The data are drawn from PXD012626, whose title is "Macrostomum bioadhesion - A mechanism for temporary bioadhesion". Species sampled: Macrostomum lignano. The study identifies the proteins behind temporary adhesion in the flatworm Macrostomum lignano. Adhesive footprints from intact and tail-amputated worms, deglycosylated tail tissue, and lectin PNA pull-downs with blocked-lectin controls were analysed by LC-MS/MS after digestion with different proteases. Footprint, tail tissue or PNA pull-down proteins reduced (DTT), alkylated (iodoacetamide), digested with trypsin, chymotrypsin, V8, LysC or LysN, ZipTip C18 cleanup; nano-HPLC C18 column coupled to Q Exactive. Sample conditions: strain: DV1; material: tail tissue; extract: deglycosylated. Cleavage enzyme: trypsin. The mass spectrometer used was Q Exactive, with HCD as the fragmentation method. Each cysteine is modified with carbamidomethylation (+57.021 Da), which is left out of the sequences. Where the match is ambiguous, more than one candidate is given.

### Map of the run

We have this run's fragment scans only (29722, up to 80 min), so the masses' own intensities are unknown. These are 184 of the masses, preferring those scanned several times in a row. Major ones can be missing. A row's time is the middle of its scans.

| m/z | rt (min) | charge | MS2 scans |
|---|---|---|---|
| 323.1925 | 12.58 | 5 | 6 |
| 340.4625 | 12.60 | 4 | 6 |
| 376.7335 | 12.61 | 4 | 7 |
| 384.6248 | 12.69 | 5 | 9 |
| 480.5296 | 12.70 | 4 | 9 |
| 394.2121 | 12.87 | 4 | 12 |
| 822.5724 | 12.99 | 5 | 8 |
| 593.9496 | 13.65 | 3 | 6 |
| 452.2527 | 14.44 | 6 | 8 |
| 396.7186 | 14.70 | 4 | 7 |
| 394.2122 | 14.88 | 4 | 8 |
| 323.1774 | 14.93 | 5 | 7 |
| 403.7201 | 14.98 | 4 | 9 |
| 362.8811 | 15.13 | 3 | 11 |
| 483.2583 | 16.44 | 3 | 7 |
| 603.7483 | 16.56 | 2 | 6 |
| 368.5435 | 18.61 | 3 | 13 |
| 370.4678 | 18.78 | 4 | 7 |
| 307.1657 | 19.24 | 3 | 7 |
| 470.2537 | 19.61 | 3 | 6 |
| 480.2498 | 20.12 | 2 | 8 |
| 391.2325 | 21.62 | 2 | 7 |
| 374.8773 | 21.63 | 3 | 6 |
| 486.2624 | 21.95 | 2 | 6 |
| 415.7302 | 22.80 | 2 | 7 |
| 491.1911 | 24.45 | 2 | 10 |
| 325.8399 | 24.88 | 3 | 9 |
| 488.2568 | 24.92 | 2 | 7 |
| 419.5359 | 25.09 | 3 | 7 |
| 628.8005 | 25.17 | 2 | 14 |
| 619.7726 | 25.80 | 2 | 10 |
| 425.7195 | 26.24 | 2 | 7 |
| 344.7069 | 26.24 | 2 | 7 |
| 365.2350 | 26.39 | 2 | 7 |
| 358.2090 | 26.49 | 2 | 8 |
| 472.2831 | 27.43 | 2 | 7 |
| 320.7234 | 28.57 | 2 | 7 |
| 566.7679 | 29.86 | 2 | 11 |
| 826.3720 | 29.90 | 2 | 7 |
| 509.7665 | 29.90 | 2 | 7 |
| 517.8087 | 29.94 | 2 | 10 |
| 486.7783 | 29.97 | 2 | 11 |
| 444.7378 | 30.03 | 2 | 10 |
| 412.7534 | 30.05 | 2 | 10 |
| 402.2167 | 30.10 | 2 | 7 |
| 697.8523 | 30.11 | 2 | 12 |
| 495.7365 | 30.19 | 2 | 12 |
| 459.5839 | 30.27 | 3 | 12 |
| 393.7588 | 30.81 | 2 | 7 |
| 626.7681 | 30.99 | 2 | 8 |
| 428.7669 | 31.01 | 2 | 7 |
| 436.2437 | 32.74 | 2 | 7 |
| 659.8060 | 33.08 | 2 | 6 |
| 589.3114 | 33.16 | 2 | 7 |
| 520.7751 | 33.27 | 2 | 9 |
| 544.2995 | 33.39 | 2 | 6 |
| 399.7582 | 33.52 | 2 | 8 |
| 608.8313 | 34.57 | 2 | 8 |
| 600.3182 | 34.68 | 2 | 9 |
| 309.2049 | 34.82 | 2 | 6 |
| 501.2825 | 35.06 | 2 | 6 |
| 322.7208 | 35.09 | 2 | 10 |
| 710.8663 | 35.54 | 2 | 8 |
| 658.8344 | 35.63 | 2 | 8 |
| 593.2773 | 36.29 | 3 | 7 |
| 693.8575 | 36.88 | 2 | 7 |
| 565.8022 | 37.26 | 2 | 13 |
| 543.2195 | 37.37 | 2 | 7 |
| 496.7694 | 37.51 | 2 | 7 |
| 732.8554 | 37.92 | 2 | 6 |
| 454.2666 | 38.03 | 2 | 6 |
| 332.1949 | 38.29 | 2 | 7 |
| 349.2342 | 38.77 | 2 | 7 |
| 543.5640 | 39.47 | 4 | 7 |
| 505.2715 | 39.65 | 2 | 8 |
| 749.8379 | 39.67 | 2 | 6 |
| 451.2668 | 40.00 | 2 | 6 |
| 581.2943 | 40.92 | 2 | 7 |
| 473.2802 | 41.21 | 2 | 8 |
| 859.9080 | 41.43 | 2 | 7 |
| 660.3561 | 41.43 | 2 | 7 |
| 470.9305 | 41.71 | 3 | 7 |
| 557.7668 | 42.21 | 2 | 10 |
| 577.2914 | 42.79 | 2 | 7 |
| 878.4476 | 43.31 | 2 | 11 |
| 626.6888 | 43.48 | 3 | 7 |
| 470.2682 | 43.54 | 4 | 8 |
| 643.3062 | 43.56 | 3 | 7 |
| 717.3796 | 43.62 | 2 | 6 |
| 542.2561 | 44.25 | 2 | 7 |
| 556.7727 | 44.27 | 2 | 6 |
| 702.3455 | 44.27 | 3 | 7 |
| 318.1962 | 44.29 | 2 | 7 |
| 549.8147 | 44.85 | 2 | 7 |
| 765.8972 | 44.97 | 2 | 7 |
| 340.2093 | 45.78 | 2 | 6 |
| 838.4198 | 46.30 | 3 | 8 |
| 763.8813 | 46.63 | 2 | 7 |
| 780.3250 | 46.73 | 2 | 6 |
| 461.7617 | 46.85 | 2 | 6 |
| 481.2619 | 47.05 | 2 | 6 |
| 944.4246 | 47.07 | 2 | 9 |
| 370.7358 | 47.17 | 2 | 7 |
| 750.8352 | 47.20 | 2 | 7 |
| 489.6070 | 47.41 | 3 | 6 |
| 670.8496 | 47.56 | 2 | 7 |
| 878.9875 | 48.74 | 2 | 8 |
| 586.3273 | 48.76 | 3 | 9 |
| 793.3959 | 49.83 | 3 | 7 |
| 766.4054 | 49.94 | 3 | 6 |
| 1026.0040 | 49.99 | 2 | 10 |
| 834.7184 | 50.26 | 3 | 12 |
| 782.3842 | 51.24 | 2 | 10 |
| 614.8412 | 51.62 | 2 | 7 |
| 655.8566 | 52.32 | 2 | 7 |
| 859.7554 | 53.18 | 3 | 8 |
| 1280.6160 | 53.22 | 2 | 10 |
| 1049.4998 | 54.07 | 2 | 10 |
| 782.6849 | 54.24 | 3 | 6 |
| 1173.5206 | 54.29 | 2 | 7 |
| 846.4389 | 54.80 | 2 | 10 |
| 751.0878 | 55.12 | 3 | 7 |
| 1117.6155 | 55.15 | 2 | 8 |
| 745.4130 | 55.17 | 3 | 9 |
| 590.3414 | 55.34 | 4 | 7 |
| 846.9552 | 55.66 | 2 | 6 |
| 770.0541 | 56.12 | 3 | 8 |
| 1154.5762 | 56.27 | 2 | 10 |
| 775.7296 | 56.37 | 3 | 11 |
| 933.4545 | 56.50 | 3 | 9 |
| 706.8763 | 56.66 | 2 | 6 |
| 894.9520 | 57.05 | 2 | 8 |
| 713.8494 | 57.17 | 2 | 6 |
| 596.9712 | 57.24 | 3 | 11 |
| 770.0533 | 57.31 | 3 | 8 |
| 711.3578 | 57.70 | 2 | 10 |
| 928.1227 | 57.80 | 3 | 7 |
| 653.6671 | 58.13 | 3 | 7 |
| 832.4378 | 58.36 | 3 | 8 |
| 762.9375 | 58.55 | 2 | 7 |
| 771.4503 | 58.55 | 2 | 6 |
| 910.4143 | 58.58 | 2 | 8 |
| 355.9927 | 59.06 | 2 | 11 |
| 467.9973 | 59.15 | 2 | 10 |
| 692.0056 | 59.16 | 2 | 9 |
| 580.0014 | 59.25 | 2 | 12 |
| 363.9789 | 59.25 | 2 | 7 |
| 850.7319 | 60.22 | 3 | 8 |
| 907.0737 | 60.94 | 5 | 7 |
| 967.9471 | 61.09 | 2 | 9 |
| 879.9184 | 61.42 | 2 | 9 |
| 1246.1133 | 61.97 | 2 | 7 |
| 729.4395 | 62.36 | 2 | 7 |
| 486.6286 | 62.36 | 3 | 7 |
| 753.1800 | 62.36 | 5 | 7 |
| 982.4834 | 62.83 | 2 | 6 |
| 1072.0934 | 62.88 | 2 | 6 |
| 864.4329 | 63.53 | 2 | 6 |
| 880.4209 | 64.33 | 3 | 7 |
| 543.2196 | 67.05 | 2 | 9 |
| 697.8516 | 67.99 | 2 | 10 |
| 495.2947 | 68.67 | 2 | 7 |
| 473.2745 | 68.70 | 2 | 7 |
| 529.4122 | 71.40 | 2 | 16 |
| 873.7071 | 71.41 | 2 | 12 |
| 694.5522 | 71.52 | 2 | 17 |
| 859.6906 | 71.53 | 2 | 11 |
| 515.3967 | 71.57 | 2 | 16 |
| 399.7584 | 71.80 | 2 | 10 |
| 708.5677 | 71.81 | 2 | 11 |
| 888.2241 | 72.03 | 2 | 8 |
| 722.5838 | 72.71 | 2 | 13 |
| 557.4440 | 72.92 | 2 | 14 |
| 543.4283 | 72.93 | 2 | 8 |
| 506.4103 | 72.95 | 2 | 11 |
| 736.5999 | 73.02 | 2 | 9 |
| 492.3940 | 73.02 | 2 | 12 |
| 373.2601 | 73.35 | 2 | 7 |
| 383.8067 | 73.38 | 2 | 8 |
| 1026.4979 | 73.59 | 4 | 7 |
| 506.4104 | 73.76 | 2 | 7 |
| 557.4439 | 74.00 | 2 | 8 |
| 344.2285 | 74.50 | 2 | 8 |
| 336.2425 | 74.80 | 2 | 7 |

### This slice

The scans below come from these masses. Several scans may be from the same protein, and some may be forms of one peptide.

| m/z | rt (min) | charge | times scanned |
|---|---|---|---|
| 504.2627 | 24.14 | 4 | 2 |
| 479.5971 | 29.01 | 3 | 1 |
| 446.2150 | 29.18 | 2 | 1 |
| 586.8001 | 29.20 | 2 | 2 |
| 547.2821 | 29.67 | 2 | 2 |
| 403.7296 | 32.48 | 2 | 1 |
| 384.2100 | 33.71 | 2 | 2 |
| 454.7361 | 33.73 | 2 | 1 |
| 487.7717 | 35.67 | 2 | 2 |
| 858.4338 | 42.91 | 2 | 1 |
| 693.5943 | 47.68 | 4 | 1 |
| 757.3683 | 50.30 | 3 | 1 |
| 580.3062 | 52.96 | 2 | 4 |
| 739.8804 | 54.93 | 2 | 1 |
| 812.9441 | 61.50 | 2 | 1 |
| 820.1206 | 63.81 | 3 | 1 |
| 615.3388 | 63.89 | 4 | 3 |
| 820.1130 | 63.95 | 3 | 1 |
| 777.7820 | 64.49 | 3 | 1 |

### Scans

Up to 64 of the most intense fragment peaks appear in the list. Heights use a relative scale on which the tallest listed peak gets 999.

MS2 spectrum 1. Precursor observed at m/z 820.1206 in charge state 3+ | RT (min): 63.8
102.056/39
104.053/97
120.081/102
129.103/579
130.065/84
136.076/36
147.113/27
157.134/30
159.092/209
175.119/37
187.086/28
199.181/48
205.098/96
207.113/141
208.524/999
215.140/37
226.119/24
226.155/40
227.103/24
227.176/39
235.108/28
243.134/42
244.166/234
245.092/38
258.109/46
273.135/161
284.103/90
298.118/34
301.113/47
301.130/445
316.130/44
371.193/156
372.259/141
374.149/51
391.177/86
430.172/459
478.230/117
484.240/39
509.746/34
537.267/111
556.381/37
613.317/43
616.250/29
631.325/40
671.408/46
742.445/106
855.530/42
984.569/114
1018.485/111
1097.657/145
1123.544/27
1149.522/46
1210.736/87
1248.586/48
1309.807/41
Annotation: immonium E at 102.056, immonium M at 104.053, immonium F at 120.081, y1-H2O at 129.103, y1 at 147.113, a2 at 207.113, y2-H2O at 226.155, b2 at 235.108, y2 at 244.166, internal ADA at 258.109, internal LADA at 371.193, y3 at 372.259, b4 at 478.230, internal PSLAD at 484.240, b10^2 at 509.746, y5 at 556.381, y6 at 671.408, y7 at 742.445, y8 at 855.530, y9 at 984.569, b10 at 1018.485, y10 at 1097.657, b11 at 1149.522, y11 at 1210.736, b12 at 1248.586, y12 at 1309.807
Shortlist:
* SFKDPSLADGMVILELADAIKPK: very likely
From: Uncharacterized protein (BOX15_Mlig000734g1, A0A267GII4)

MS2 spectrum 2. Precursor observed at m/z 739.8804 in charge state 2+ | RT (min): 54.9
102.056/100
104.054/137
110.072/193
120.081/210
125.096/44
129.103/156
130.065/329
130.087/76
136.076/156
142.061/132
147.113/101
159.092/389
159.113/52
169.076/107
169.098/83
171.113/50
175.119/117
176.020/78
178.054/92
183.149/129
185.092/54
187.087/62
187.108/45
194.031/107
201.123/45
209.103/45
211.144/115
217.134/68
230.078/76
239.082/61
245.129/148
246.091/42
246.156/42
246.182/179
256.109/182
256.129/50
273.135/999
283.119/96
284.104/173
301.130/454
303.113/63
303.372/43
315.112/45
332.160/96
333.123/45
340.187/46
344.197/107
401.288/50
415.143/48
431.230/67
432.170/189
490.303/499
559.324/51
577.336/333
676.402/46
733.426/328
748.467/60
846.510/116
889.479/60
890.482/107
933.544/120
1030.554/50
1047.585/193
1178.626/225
Annotation: immonium M at 104.054, immonium F at 120.081, y1-H2O at 129.103, y1-NH3 at 130.087, y1 at 147.113, immonium W at 159.092, internal VS-CO at 159.113, internal VS-H2O at 169.098, internal LG at 171.113, internal SP at 185.092, internal VS at 187.108, internal SL at 201.123, internal PF-CO at 217.134, internal PF at 245.129, internal MN at 246.091, y2 at 246.182, a2 at 273.135, b2-H2O at 283.119, b2-NH3 at 284.104, b2 at 301.130, internal MNS-H2O at 315.112, internal SPF at 332.160, internal MNS at 333.123, internal PFV at 344.197, b3-NH3 at 415.143, internal VSPF at 431.230, b3 at 432.170, y4 at 490.303, y5-H2O at 559.324, y5 at 577.336, y6 at 676.402, y7 at 733.426, y8 at 846.510, y9 at 933.544, y10-NH3 at 1030.554, y10 at 1047.585, y11 at 1178.626
Shortlist:
* NWMNSLGVSPFVK: near certain
From: Uncharacterized protein (BOX15_Mlig000734g1, A0A267GII4)

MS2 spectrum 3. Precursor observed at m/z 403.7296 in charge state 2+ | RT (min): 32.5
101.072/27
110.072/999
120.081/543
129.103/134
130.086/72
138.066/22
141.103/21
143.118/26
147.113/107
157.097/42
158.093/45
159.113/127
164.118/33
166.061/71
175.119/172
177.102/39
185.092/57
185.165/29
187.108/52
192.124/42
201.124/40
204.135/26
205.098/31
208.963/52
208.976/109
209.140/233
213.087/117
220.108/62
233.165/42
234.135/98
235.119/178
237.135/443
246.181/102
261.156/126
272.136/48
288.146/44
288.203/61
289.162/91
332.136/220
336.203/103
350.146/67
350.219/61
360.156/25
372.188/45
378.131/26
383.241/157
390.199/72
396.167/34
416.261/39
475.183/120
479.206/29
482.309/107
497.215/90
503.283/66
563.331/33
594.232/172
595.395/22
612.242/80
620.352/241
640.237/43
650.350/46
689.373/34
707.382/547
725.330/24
Annotation: immonium Q at 101.072, immonium F at 120.081, y1-NH3 at 158.093, a2 at 159.113, y1 at 175.119, b2 at 187.108, y2 at 288.203, y3 at 416.261, y4 at 563.331, y5 at 620.352, y6-H2O at 689.373, y6 at 707.382
Shortlist:
* VSGFQLR: near certain
From: Uncharacterized protein (BOX15_Mlig000734g1, A0A267GII4)
Probably co-isolated: HPDFDIVHVK/3 at m/z 402.88, with y1 at 147.113, b2 at 235.119, y2 at 246.181, b3 at 350.146, y3 at 383.241, y4 at 482.309, b4 at 497.215, y5 at 595.395, b5 at 612.242, b6 at 725.330

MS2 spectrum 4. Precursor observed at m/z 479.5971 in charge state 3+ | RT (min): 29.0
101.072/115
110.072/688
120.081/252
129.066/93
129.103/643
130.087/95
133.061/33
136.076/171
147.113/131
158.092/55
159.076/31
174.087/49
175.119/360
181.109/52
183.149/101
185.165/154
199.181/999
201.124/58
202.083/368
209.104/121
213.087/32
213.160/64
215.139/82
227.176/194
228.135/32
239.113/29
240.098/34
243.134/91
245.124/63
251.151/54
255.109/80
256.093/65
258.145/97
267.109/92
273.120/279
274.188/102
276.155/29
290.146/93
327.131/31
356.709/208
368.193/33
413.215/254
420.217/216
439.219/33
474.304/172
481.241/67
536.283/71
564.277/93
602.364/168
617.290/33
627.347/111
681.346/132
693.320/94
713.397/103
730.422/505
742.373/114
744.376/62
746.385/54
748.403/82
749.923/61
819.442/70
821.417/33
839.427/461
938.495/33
Annotation: immonium H at 110.072, y1-H2O at 129.103, y1-NH3 at 130.087, y1 at 147.113, a2 at 199.181, b2 at 227.176, internal NSA-H2O at 255.109, y2-H2O at 258.145, internal NSA at 273.120, y2 at 276.155, y3 at 413.215, y7^2 at 420.217, internal TIHE at 481.241, internal PDTIH at 564.277, y5 at 627.347, internal PDTIHE at 693.320, y6 at 742.373, y7-H2O at 821.417, y7 at 839.427, y8 at 938.495
Shortlist:
* LINSAVPDTIHEK: near certain
From: a variant or close relative of Uncharacterized protein (BOX15_Mlig000734g1, A0A267GII4)

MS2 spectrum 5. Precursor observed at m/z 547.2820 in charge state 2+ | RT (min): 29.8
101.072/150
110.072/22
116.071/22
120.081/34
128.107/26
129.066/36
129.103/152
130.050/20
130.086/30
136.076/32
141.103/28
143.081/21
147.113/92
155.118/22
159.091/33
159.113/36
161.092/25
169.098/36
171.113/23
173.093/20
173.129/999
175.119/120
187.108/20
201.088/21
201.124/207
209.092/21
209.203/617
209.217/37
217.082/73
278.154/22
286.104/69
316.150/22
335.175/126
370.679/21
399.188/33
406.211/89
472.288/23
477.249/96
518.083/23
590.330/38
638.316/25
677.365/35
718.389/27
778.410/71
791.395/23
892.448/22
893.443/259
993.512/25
Annotation: internal AG-CO at 101.072, internal AG at 129.066, y1-H2O at 129.103, y1-NH3 at 130.086, internal AA at 143.081, y1 at 147.113, a2 at 173.129, b2 at 201.124, internal DT at 217.082, y2 at 278.154, b3 at 316.150, y3 at 335.175, b4-H2O at 399.188, y4 at 406.211, y5 at 477.249, y6 at 590.330, y7 at 677.365, y8 at 778.410, y9 at 893.443
Shortlist:
* TVDTSIAAGMK: near certain
From: Uncharacterized protein (BOX15_Mlig000734g1, A0A267GII4)

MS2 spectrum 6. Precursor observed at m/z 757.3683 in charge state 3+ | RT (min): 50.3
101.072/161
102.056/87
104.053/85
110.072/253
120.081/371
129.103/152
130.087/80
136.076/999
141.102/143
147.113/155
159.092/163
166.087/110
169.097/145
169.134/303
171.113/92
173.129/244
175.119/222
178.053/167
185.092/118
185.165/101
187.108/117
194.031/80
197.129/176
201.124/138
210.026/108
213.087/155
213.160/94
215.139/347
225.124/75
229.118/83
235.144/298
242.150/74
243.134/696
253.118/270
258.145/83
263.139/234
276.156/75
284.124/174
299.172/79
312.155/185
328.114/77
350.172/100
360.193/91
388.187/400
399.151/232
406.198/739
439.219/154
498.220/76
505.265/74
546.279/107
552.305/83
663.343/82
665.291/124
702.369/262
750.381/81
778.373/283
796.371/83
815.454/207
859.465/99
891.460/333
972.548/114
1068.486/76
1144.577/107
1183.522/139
Annotation: immonium E at 102.056, immonium H at 110.072, y1-H2O at 129.103, y1-NH3 at 130.087, immonium Y at 136.076, y1 at 147.113, a2 at 185.092, b2 at 213.087, y2-H2O at 258.145, y2 at 276.156, internal PVD at 312.155, b3 at 328.114, internal ELY-H2O at 388.187, internal ELY at 406.198, y3 at 439.219, y4 at 552.305, internal PDLSHL at 663.343, b6 at 665.291, a7 at 750.381, b7 at 778.373, y6 at 796.371, b8 at 891.460, y9 at 1068.486, y10 at 1183.522
Shortlist:
* DPDLSHLLPVDGNTDELYEK: near certain
From: Uncharacterized protein (BOX15_Mlig000734g1, A0A267GII4)

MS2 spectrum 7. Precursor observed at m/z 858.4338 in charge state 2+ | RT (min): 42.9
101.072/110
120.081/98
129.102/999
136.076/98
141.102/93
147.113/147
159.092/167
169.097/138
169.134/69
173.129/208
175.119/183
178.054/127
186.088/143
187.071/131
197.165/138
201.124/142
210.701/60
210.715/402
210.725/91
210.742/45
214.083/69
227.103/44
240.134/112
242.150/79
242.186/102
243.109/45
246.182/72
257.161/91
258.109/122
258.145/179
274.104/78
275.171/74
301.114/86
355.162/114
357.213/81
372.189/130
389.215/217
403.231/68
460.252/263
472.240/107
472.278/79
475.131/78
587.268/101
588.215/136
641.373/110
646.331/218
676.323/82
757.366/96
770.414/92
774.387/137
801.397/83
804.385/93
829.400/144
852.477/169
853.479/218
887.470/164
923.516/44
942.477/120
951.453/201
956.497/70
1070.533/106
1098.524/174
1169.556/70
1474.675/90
Annotation: immonium Q at 101.072, y1-H2O at 129.102, y1 at 147.113, immonium W at 159.092, b2 at 242.186, y2-H2O at 257.161, y2-NH3 at 258.145, y2 at 275.171, b3 at 357.213, y3-NH3 at 372.189, y3 at 389.215, y4 at 460.252, b4 at 472.240, internal DDDE at 475.131, b5 at 587.268, y5 at 646.331, y6-NH3 at 757.366, y6 at 774.387, a7 at 801.397, b7 at 829.400, y7 at 887.470, b8 at 942.477, b9 at 1070.533, y12 at 1474.675
Shortlist:
* KIDDDEIIQWANQK: near certain
From: Uncharacterized protein (BOX15_Mlig000734g1, A0A267GII4)

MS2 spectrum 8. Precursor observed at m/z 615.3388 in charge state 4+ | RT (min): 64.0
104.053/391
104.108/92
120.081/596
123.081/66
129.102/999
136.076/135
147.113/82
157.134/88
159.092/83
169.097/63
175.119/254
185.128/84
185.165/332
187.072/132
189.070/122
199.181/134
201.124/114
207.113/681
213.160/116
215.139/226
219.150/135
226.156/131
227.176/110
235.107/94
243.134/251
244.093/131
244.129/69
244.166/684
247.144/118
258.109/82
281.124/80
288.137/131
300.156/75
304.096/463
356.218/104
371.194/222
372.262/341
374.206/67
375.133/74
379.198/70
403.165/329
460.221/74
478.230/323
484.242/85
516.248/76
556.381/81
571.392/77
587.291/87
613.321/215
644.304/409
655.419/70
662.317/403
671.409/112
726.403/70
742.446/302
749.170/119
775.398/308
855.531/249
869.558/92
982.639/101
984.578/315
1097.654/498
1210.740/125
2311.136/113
Same neutral mass as scan 1, at another charge and at about the same time. Recurring here: scan 1's y3, y5, y6, y7, y8, y9, y10 and y11.
Annotation: immonium M at 104.053, immonium F at 120.081, y1-H2O at 129.102, y1 at 147.113, internal LA-CO at 157.134, internal LA at 185.128, internal VI-CO at 185.165, internal AD at 187.072, internal GM at 189.070, internal IL-CO at 199.181, internal SL at 201.124, a2 at 207.113, internal VI at 213.160, internal LE-CO at 215.139, y2-H2O at 226.156, internal IL at 227.176, b2 at 235.107, internal LE at 243.134, internal ADG at 244.093, internal KD at 244.129, y2 at 244.166, internal ADA at 258.109, internal GMV at 288.137, internal LAD at 300.156, internal DGM at 304.096, internal ILE at 356.218, internal LADA at 371.194, y3 at 372.262, internal ADGM at 375.133, b7-H2O^2 at 379.198, internal DGMV at 403.165, b4-H2O at 460.221, b4 at 478.230, internal PSLAD at 484.242, y5 at 556.381, b6-H2O at 644.304, b6 at 662.317, y6 at 671.409, y7 at 742.446, b7 at 775.398, y8 at 855.531, y9 at 984.578, y10 at 1097.654, y11 at 1210.740
Shortlist:
* SFKDPSLADGMVILELADAIKPK: near certain
From: Uncharacterized protein (BOX15_Mlig000734g1, A0A267GII4)

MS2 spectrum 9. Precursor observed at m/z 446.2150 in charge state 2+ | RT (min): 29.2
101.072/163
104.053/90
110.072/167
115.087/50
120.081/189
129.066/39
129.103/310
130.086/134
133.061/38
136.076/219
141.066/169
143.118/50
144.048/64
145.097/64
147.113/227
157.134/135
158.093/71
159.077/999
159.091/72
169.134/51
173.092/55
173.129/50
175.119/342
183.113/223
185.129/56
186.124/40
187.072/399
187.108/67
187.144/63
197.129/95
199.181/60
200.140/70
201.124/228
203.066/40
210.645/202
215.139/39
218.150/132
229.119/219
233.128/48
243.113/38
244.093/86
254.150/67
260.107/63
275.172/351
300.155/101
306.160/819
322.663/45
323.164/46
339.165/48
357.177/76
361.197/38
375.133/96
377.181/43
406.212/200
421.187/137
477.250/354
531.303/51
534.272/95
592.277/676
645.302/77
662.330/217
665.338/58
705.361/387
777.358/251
Annotation: internal GA-CO at 101.072, immonium M at 104.053, internal GA at 129.066, y1-H2O at 129.103, y1-NH3 at 130.086, y1 at 147.113, internal AL-CO at 157.134, a2 at 159.077, internal AL at 185.129, b2 at 187.072, y2-H2O at 200.140, y2-NH3 at 201.124, y2 at 218.150, internal LD at 229.119, internal AMG at 260.107, y3 at 275.172, b3 at 300.155, internal DAMG at 375.133, y4 at 406.212, y5 at 477.250, y6 at 592.277, y7 at 705.361
Shortlist:
* DALDAMGAK: near certain
From: Uncharacterized protein (BOX15_Mlig000734g1, A0A267GII4)

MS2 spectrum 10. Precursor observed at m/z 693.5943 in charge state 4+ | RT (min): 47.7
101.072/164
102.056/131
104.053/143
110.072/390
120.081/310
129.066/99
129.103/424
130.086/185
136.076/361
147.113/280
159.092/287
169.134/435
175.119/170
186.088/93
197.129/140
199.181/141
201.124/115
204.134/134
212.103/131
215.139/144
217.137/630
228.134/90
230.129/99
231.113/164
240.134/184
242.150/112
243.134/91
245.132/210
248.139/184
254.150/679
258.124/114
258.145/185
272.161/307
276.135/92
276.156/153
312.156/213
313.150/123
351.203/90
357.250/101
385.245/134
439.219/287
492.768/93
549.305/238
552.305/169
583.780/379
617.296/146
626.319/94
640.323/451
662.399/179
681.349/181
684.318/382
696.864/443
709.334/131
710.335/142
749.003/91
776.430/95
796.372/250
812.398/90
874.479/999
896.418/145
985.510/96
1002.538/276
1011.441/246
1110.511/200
Compared with scan 6, the neutral mass is about 501.27 Da heavier. Shared peaks include scan 6's y1, y2, y3, y4 and y6.
Annotation: immonium E at 102.056, immonium M at 104.053, immonium H at 110.072, y1-H2O at 129.103, y1-NH3 at 130.086, immonium Y at 136.076, y1 at 147.113, a2 at 217.137, b2 at 245.132, y2-H2O at 258.145, y2 at 276.156, internal PVD at 312.156, y3 at 439.219, y4 at 552.305, b10^2 at 583.780, b5 at 617.296, b11^2 at 640.323, y5 at 681.349, b12^2 at 696.864, y6 at 796.372
Shortlist:
* MLEKDPDLSHLLPVDGNTDELYEK: very likely
From: Uncharacterized protein (BOX15_Mlig000734g1, A0A267GII4)

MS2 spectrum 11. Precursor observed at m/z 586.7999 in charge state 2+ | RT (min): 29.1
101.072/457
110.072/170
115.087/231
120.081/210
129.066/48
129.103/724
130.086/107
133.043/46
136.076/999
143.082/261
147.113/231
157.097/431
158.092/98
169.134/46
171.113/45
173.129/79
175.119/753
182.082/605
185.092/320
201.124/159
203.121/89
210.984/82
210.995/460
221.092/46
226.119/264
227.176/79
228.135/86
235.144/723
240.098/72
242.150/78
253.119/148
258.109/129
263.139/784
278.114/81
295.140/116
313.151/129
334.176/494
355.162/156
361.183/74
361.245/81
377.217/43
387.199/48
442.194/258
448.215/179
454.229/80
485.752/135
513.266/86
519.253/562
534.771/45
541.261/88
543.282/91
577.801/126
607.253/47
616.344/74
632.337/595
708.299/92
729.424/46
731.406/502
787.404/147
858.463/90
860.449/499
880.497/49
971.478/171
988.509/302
Annotation: immonium Q at 101.072, a2 at 157.097, y1-NH3 at 158.092, y1 at 175.119, b2 at 185.092, b3-H2O at 295.140, b3 at 313.151, internal PQE at 355.162, y3 at 361.183, b4 at 442.194, y4 at 448.215, internal PQEV at 454.229, y9-H2O^2 at 485.752, a5 at 513.266, y5 at 519.253, y10-NH3^2 at 534.771, b5 at 541.261, y10^2 at 543.282, y6 at 632.337, y7 at 731.406, y8 at 860.449, y9-NH3 at 971.478, y9 at 988.509
Shortlist:
* SPQEVLASADR: near certain
From: Uncharacterized protein (BOX15_Mlig000734g1, A0A267GII4)

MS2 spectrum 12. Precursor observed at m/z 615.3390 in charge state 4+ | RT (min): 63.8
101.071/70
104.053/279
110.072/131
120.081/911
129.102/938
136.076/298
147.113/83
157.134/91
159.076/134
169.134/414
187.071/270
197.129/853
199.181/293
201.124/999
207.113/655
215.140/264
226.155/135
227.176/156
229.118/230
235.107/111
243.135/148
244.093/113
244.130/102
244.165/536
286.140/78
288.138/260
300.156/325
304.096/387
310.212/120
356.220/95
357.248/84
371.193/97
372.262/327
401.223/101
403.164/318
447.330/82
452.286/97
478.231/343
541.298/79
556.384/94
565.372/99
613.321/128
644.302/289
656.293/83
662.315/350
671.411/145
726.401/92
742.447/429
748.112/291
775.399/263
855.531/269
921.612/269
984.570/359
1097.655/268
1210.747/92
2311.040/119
Same precursor as scan 8 and at about the same time. Recurring here: scan 8's y3, y5, y6, y7, y8, y9, y10 and y11.
Annotation: immonium M at 104.053, immonium F at 120.081, y1-H2O at 129.102, y1 at 147.113, a2 at 207.113, y2-H2O at 226.155, b2 at 235.107, internal ADG at 244.093, y2 at 244.165, internal GMV at 288.138, internal LAD at 300.156, internal DGM at 304.096, internal ILE at 356.220, internal LADA at 371.193, y3 at 372.262, internal GMVI at 401.223, internal DGMV at 403.164, b4 at 478.231, y5 at 556.384, b6-H2O at 644.302, b6 at 662.315, y6 at 671.411, y7 at 742.447, b7 at 775.399, y8 at 855.531, y9 at 984.570, y10 at 1097.655, y11 at 1210.747
Shortlist:
* SFKDPSLADGMVILELADAIKPK: near certain
From: Uncharacterized protein (BOX15_Mlig000734g1, A0A267GII4)

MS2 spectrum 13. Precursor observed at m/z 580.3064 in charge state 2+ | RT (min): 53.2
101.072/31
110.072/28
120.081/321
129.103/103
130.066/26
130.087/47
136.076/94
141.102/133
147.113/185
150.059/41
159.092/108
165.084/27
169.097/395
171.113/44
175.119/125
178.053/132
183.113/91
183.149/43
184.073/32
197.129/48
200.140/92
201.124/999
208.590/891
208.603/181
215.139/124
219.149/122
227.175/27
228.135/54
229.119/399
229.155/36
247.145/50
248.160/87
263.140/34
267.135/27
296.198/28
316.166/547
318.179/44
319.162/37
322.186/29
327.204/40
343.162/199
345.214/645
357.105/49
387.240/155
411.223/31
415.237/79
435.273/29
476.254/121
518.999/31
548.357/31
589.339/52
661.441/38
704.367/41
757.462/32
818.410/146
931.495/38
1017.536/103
Annotation: y1-H2O at 129.103, y1-NH3 at 130.087, y1 at 147.113, a2 at 201.124, b2 at 229.119, y2 at 248.160, y3-H2O at 327.204, internal LND at 343.162, y3 at 345.214, y4 at 476.254, y5 at 589.339, y6 at 704.367, y7 at 818.410, y8 at 931.495
Shortlist:
* DLLNDLMPTK: near certain
From: Uncharacterized protein (BOX15_Mlig000734g1, A0A267GII4)

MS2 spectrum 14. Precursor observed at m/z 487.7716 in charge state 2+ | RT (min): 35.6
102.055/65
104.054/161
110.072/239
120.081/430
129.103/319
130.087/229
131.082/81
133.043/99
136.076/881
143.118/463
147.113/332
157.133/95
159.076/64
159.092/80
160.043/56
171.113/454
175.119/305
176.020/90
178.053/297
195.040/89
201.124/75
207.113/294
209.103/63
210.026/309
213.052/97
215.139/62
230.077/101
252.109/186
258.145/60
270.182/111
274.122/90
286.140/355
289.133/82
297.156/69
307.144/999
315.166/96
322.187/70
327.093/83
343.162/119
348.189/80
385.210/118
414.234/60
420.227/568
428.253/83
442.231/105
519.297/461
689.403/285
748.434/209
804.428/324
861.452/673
Annotation: y1-H2O at 129.103, y1-NH3 at 130.087, immonium C(cam) at 133.043, a2 at 143.118, y1 at 147.113, b2 at 171.113, internal GDG at 230.077, a3 at 258.145, internal GLV at 270.182, internal LC at 274.122, b3 at 286.140, y2-H2O at 289.133, y2 at 307.144, a4 at 315.166, b4 at 343.162, internal DGLV at 385.210, y3 at 420.227, y4 at 519.297, y6 at 689.403, y7 at 804.428, y8 at 861.452
Shortlist:
* LGDGLVLCK: near certain
From: Uncharacterized protein (BOX15_Mlig000734g1, A0A267GII4)

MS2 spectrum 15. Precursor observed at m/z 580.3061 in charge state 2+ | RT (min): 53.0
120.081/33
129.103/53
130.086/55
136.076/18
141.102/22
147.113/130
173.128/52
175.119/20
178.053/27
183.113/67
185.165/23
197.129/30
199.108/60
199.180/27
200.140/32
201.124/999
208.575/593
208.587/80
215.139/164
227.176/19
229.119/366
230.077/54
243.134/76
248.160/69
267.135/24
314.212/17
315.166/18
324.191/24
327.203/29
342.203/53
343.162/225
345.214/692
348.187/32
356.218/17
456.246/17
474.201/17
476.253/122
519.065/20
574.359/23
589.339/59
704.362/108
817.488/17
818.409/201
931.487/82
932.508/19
The same precursor as scan 13 and at about the same time. The peaks in common include scan 13's y1, y2, y3, y4, y5, y6, y7 and y8.
Annotation: y1-H2O at 129.103, y1-NH3 at 130.086, y1 at 147.113, internal PT at 199.108, internal LL-CO at 199.180, a2 at 201.124, internal LL at 227.176, b2 at 229.119, internal ND at 230.077, y2 at 248.160, b3-H2O at 324.191, y3-H2O at 327.203, b3 at 342.203, internal LND at 343.162, y3 at 345.214, b4 at 456.246, internal NDLM at 474.201, y4 at 476.253, y5 at 589.339, y6 at 704.362, y7 at 818.409, y8 at 931.487
Shortlist:
* DLLNDLMPTK: near certain
From: Uncharacterized protein (BOX15_Mlig000734g1, A0A267GII4)

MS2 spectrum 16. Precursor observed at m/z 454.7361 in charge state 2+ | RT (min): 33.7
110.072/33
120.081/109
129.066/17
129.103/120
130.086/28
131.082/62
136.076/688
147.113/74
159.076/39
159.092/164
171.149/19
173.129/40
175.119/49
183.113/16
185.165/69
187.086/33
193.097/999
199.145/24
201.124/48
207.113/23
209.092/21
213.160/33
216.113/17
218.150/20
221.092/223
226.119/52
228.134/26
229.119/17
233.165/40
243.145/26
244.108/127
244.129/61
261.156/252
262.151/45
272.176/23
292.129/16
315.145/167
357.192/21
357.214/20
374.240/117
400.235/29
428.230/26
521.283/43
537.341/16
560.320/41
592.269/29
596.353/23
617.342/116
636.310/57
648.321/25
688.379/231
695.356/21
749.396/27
Annotation: internal AG at 129.066, y1-H2O at 129.103, y1-NH3 at 130.086, immonium Y at 136.076, y1 at 147.113, immonium W at 159.092, a2 at 193.097, internal GW-CO at 216.113, b2 at 221.092, internal IN at 228.134, y2-H2O at 243.145, internal GW at 244.108, y2-NH3 at 244.129, y2 at 261.156, b3 at 292.129, internal AGW at 315.145, internal GWI at 357.192, y3-NH3 at 357.214, y3 at 374.240, internal AGWI at 428.230, y4 at 560.320, y5 at 617.342, b6 at 648.321, y6 at 688.379
Shortlist:
* GYAGWINK: near certain
From: Uncharacterized protein (BOX15_Mlig000734g1, A0A267GII4)

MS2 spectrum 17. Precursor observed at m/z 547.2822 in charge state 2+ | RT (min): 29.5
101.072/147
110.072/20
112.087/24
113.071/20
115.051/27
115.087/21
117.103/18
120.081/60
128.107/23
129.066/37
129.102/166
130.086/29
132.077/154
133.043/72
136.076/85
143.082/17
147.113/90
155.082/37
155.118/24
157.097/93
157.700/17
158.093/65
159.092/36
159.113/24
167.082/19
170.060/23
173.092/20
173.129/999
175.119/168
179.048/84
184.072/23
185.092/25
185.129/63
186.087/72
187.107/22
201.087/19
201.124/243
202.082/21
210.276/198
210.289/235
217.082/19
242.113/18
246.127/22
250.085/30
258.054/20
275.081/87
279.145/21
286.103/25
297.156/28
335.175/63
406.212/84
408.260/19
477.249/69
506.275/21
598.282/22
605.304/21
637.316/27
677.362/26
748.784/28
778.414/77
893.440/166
Same precursor as scan 5 and at about the same time. Shared peaks include that scan's b2, y1, y3, y4, y5, y7, y8 and y9.
Annotation: internal AG-CO at 101.072, internal AA-CO at 115.087, internal AG at 129.066, y1-H2O at 129.102, y1-NH3 at 130.086, internal AA at 143.082, y1 at 147.113, a2 at 173.129, internal IA at 185.129, b2 at 201.124, internal DT at 217.082, y3 at 335.175, y4 at 406.212, y5 at 477.249, y7 at 677.362, y8 at 778.414, y9 at 893.440
Shortlist:
* TVDTSIAAGMK: near certain
From: Uncharacterized protein (BOX15_Mlig000734g1, A0A267GII4)

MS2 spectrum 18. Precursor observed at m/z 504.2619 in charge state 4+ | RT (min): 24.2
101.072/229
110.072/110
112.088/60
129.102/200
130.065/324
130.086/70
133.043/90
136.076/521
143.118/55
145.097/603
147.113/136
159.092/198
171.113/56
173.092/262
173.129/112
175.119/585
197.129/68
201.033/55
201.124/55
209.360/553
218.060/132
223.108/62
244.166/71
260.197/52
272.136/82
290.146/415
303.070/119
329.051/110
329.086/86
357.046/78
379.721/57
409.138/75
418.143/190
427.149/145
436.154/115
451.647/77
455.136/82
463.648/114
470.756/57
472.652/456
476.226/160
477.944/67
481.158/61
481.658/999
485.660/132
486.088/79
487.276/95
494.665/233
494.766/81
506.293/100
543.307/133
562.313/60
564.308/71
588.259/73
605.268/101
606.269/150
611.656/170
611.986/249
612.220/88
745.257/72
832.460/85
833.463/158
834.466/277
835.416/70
Annotation: none
Shortlist: no reliable match

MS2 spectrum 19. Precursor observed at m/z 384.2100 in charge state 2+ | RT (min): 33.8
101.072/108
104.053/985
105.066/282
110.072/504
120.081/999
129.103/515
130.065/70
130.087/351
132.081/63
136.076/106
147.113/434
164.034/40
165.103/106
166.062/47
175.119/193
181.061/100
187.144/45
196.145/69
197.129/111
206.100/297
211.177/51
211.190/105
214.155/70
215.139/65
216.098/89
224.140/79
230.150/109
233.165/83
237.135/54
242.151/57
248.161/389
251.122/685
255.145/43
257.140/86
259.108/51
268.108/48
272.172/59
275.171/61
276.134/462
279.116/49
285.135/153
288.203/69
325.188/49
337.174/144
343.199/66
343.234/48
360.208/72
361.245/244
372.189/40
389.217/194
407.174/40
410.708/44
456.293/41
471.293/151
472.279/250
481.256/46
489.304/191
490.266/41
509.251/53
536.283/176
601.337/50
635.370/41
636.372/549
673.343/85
Annotation: immonium M at 104.053, immonium F at 120.081, y1-H2O at 129.103, y1-NH3 at 130.087, y1 at 147.113, internal IT-CO at 187.144, internal IT-H2O at 197.129, internal IT at 215.139, y2-H2O at 230.150, internal GAI at 242.151, y2 at 248.161, a2 at 251.122, internal FGA at 276.134, b2 at 279.116, internal GAIT at 343.199, y3-H2O at 343.234, y3 at 361.245, internal FGAI at 389.217, b4 at 407.174, y5-H2O at 471.293, y5-NH3 at 472.279, y5 at 489.304, y6 at 636.372
Shortlist:
* MFGAITK: likely
From: Uncharacterized protein (BOX15_Mlig027077g1, A0A267EAK9), if the peptide is right

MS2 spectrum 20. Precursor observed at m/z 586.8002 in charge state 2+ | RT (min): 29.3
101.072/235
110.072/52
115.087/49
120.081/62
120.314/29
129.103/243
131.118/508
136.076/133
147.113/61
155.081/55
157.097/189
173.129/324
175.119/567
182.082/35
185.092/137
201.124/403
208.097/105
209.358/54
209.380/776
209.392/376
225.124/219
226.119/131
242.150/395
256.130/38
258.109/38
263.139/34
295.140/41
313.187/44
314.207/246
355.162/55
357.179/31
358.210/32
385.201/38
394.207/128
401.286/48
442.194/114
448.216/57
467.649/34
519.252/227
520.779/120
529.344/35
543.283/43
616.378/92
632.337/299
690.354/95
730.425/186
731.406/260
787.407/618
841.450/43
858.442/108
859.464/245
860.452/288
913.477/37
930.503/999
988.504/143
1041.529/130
The same precursor as scan 11 and at about the same time. Shared peaks include scan 11's y1, y4, y5, y6, y7, y8, y9 and y10^2.
Annotation: immonium Q at 101.072, a2 at 157.097, y1 at 175.119, b2 at 185.092, b3-H2O at 295.140, internal PQE at 355.162, internal QEV at 357.179, b4 at 442.194, y4 at 448.216, y5 at 519.252, y10^2 at 543.283, y6 at 632.337, y7 at 731.406, y8 at 860.452, y9 at 988.504
Shortlist:
* SPQEVLASADR: near certain
From: Uncharacterized protein (BOX15_Mlig000734g1, A0A267GII4)
Probably co-isolated: LQAENSQLLR/2 at m/z 586.33, with b2 at 242.150, b3 at 313.187, y3 at 401.286, y4 at 529.344, y5 at 616.378, y6 at 730.425, y7 at 859.464, y8 at 930.503

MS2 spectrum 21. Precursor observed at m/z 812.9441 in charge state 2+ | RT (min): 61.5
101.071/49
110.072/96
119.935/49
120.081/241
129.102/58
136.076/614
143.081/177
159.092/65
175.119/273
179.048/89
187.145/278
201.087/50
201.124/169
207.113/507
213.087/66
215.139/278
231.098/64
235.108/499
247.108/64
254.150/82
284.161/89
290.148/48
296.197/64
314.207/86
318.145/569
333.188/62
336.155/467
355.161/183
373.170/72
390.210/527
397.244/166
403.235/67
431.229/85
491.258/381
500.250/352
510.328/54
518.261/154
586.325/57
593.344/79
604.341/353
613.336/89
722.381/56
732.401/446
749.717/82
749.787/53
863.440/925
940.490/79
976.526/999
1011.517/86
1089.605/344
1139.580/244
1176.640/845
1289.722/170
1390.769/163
Annotation: immonium Q at 101.071, immonium Y at 136.076, y1 at 175.119, internal TL-CO at 187.145, internal LS at 201.124, a2 at 207.113, internal TL at 215.139, b2 at 235.108, internal LSL-H2O at 296.197, internal LSL at 314.207, b3-H2O at 318.145, y3 at 333.188, b3 at 336.155, y4 at 390.210, b4-H2O at 431.229, y5 at 491.258, b5-H2O at 518.261, y6-H2O at 586.325, y6 at 604.341, y7 at 732.401, y8 at 863.440, y9 at 976.526, y10 at 1089.605, y11 at 1176.640, y12 at 1289.722, y13 at 1390.769
Shortlist:
* AYTLSLLMQLTGGTR: near certain
From: Uncharacterized protein (BOX15_Mlig000734g1, A0A267GII4)

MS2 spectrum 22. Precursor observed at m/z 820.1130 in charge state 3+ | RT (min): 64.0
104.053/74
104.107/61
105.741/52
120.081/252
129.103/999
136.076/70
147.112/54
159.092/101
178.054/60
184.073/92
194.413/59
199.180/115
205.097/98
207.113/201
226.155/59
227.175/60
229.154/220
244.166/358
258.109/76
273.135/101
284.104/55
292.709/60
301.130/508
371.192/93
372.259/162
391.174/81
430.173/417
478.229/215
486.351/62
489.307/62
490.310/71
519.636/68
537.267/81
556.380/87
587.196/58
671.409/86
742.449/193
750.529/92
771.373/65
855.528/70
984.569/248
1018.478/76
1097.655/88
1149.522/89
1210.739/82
Same neutral mass as scan 8, in a different charge state and at about the same time. Recurring here: that scan's y3, y5, y6, y7, y8, y9, y10 and y11.
Annotation: immonium M at 104.053, immonium F at 120.081, y1-H2O at 129.103, y1 at 147.112, a2 at 207.113, y2-H2O at 226.155, y2 at 244.166, internal ADA at 258.109, internal LADA at 371.192, y3 at 372.259, b4 at 478.229, y5 at 556.380, y6 at 671.409, y7 at 742.449, y8 at 855.528, y9 at 984.569, b10 at 1018.478, y10 at 1097.655, b11 at 1149.522, y11 at 1210.739
Shortlist:
* SFKDPSLADGMVILELADAIKPK: near certain
From: Uncharacterized protein (BOX15_Mlig000734g1, A0A267GII4)

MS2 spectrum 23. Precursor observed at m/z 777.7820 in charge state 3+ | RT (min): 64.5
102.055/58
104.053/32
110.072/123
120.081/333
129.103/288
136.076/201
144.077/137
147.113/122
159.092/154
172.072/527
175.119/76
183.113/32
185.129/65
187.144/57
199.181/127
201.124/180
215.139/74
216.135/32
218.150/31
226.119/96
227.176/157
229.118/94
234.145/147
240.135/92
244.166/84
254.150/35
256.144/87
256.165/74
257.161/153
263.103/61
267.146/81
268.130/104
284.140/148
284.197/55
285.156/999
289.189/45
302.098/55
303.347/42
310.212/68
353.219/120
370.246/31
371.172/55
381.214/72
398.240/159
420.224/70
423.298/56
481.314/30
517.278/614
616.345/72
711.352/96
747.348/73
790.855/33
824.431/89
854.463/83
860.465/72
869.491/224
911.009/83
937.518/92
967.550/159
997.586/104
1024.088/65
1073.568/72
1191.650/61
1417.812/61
Annotation: immonium M at 104.053, immonium H at 110.072, y1-H2O at 129.103, a2 at 144.077, y1 at 147.113, immonium W at 159.092, b2 at 172.072, internal LT-CO at 187.144, internal LI-CO at 199.181, internal LT at 215.139, y2-H2O at 216.135, internal LI at 227.176, y2 at 234.145, internal PGV at 254.150, internal PW-CO at 256.144, internal GVV at 256.165, a3 at 257.161, b3-H2O at 267.146, b3-NH3 at 268.130, internal PW at 284.140, internal GLI at 284.197, b3 at 285.156, internal PGVV at 353.219, a4 at 370.246, internal PWS at 371.172, b4-NH3 at 381.214, b4 at 398.240, y3 at 420.224, y4 at 517.278, y5 at 616.345, y15^2 at 854.463, y8 at 869.491, y16^2 at 911.009, y17^2 at 967.550, y9 at 997.586, y18^2 at 1024.088
Shortlist:
* NGLILLTLMDHIKPGVVPWSK: near certain
From: Uncharacterized protein (BOX15_Mlig000734g1, A0A267GII4)

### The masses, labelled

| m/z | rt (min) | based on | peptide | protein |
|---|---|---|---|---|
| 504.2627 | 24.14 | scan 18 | no label | - |
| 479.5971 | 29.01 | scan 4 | LINSAVPDTIHEK | a variant or close relative of Uncharacterized protein (A0A267GII4) |
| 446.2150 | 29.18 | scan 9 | DALDAMGAK | Uncharacterized protein (A0A267GII4) |
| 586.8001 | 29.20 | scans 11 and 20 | SPQEVLASADR | Uncharacterized protein (A0A267GII4) |
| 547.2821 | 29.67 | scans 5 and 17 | TVDTSIAAGMK | Uncharacterized protein (A0A267GII4) |
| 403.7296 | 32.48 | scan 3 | VSGFQLR | Uncharacterized protein (A0A267GII4) |
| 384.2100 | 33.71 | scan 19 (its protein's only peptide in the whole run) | MFGAITK (uncertain) | Uncharacterized protein (A0A267EAK9), if the peptide is right (rests on one peptide) |
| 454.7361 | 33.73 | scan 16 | GYAGWINK | Uncharacterized protein (A0A267GII4) |
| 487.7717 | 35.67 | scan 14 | LGDGLVLCK | Uncharacterized protein (A0A267GII4) |
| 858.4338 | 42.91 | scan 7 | KIDDDEIIQWANQK | Uncharacterized protein (A0A267GII4) |
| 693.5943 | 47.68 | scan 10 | MLEKDPDLSHLLPVDGNTDELYEK | Uncharacterized protein (A0A267GII4) |
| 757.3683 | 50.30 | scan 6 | DPDLSHLLPVDGNTDELYEK | Uncharacterized protein (A0A267GII4) |
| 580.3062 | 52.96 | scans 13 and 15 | DLLNDLMPTK | Uncharacterized protein (A0A267GII4) |
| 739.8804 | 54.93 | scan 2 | NWMNSLGVSPFVK | Uncharacterized protein (A0A267GII4) |
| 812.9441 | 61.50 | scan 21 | AYTLSLLMQLTGGTR | Uncharacterized protein (A0A267GII4) |
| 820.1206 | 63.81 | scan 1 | SFKDPSLADGMVILELADAIKPK | Uncharacterized protein (A0A267GII4) |
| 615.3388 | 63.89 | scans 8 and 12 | SFKDPSLADGMVILELADAIKPK | Uncharacterized protein (A0A267GII4) |
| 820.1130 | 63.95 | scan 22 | SFKDPSLADGMVILELADAIKPK | Uncharacterized protein (A0A267GII4) |
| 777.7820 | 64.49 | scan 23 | NGLILLTLMDHIKPGVVPWSK | Uncharacterized protein (A0A267GII4) |

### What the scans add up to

- Scans 1, 2, 3, 4, 5, 6, 7, 8, 9, 10, 11, 12, 13, 14, 15, 16, 17, 20, 21, 22 and 23: 15 peptides of Uncharacterized protein (BOX15_Mlig000734g1, A0A267GII4) or of its close relatives.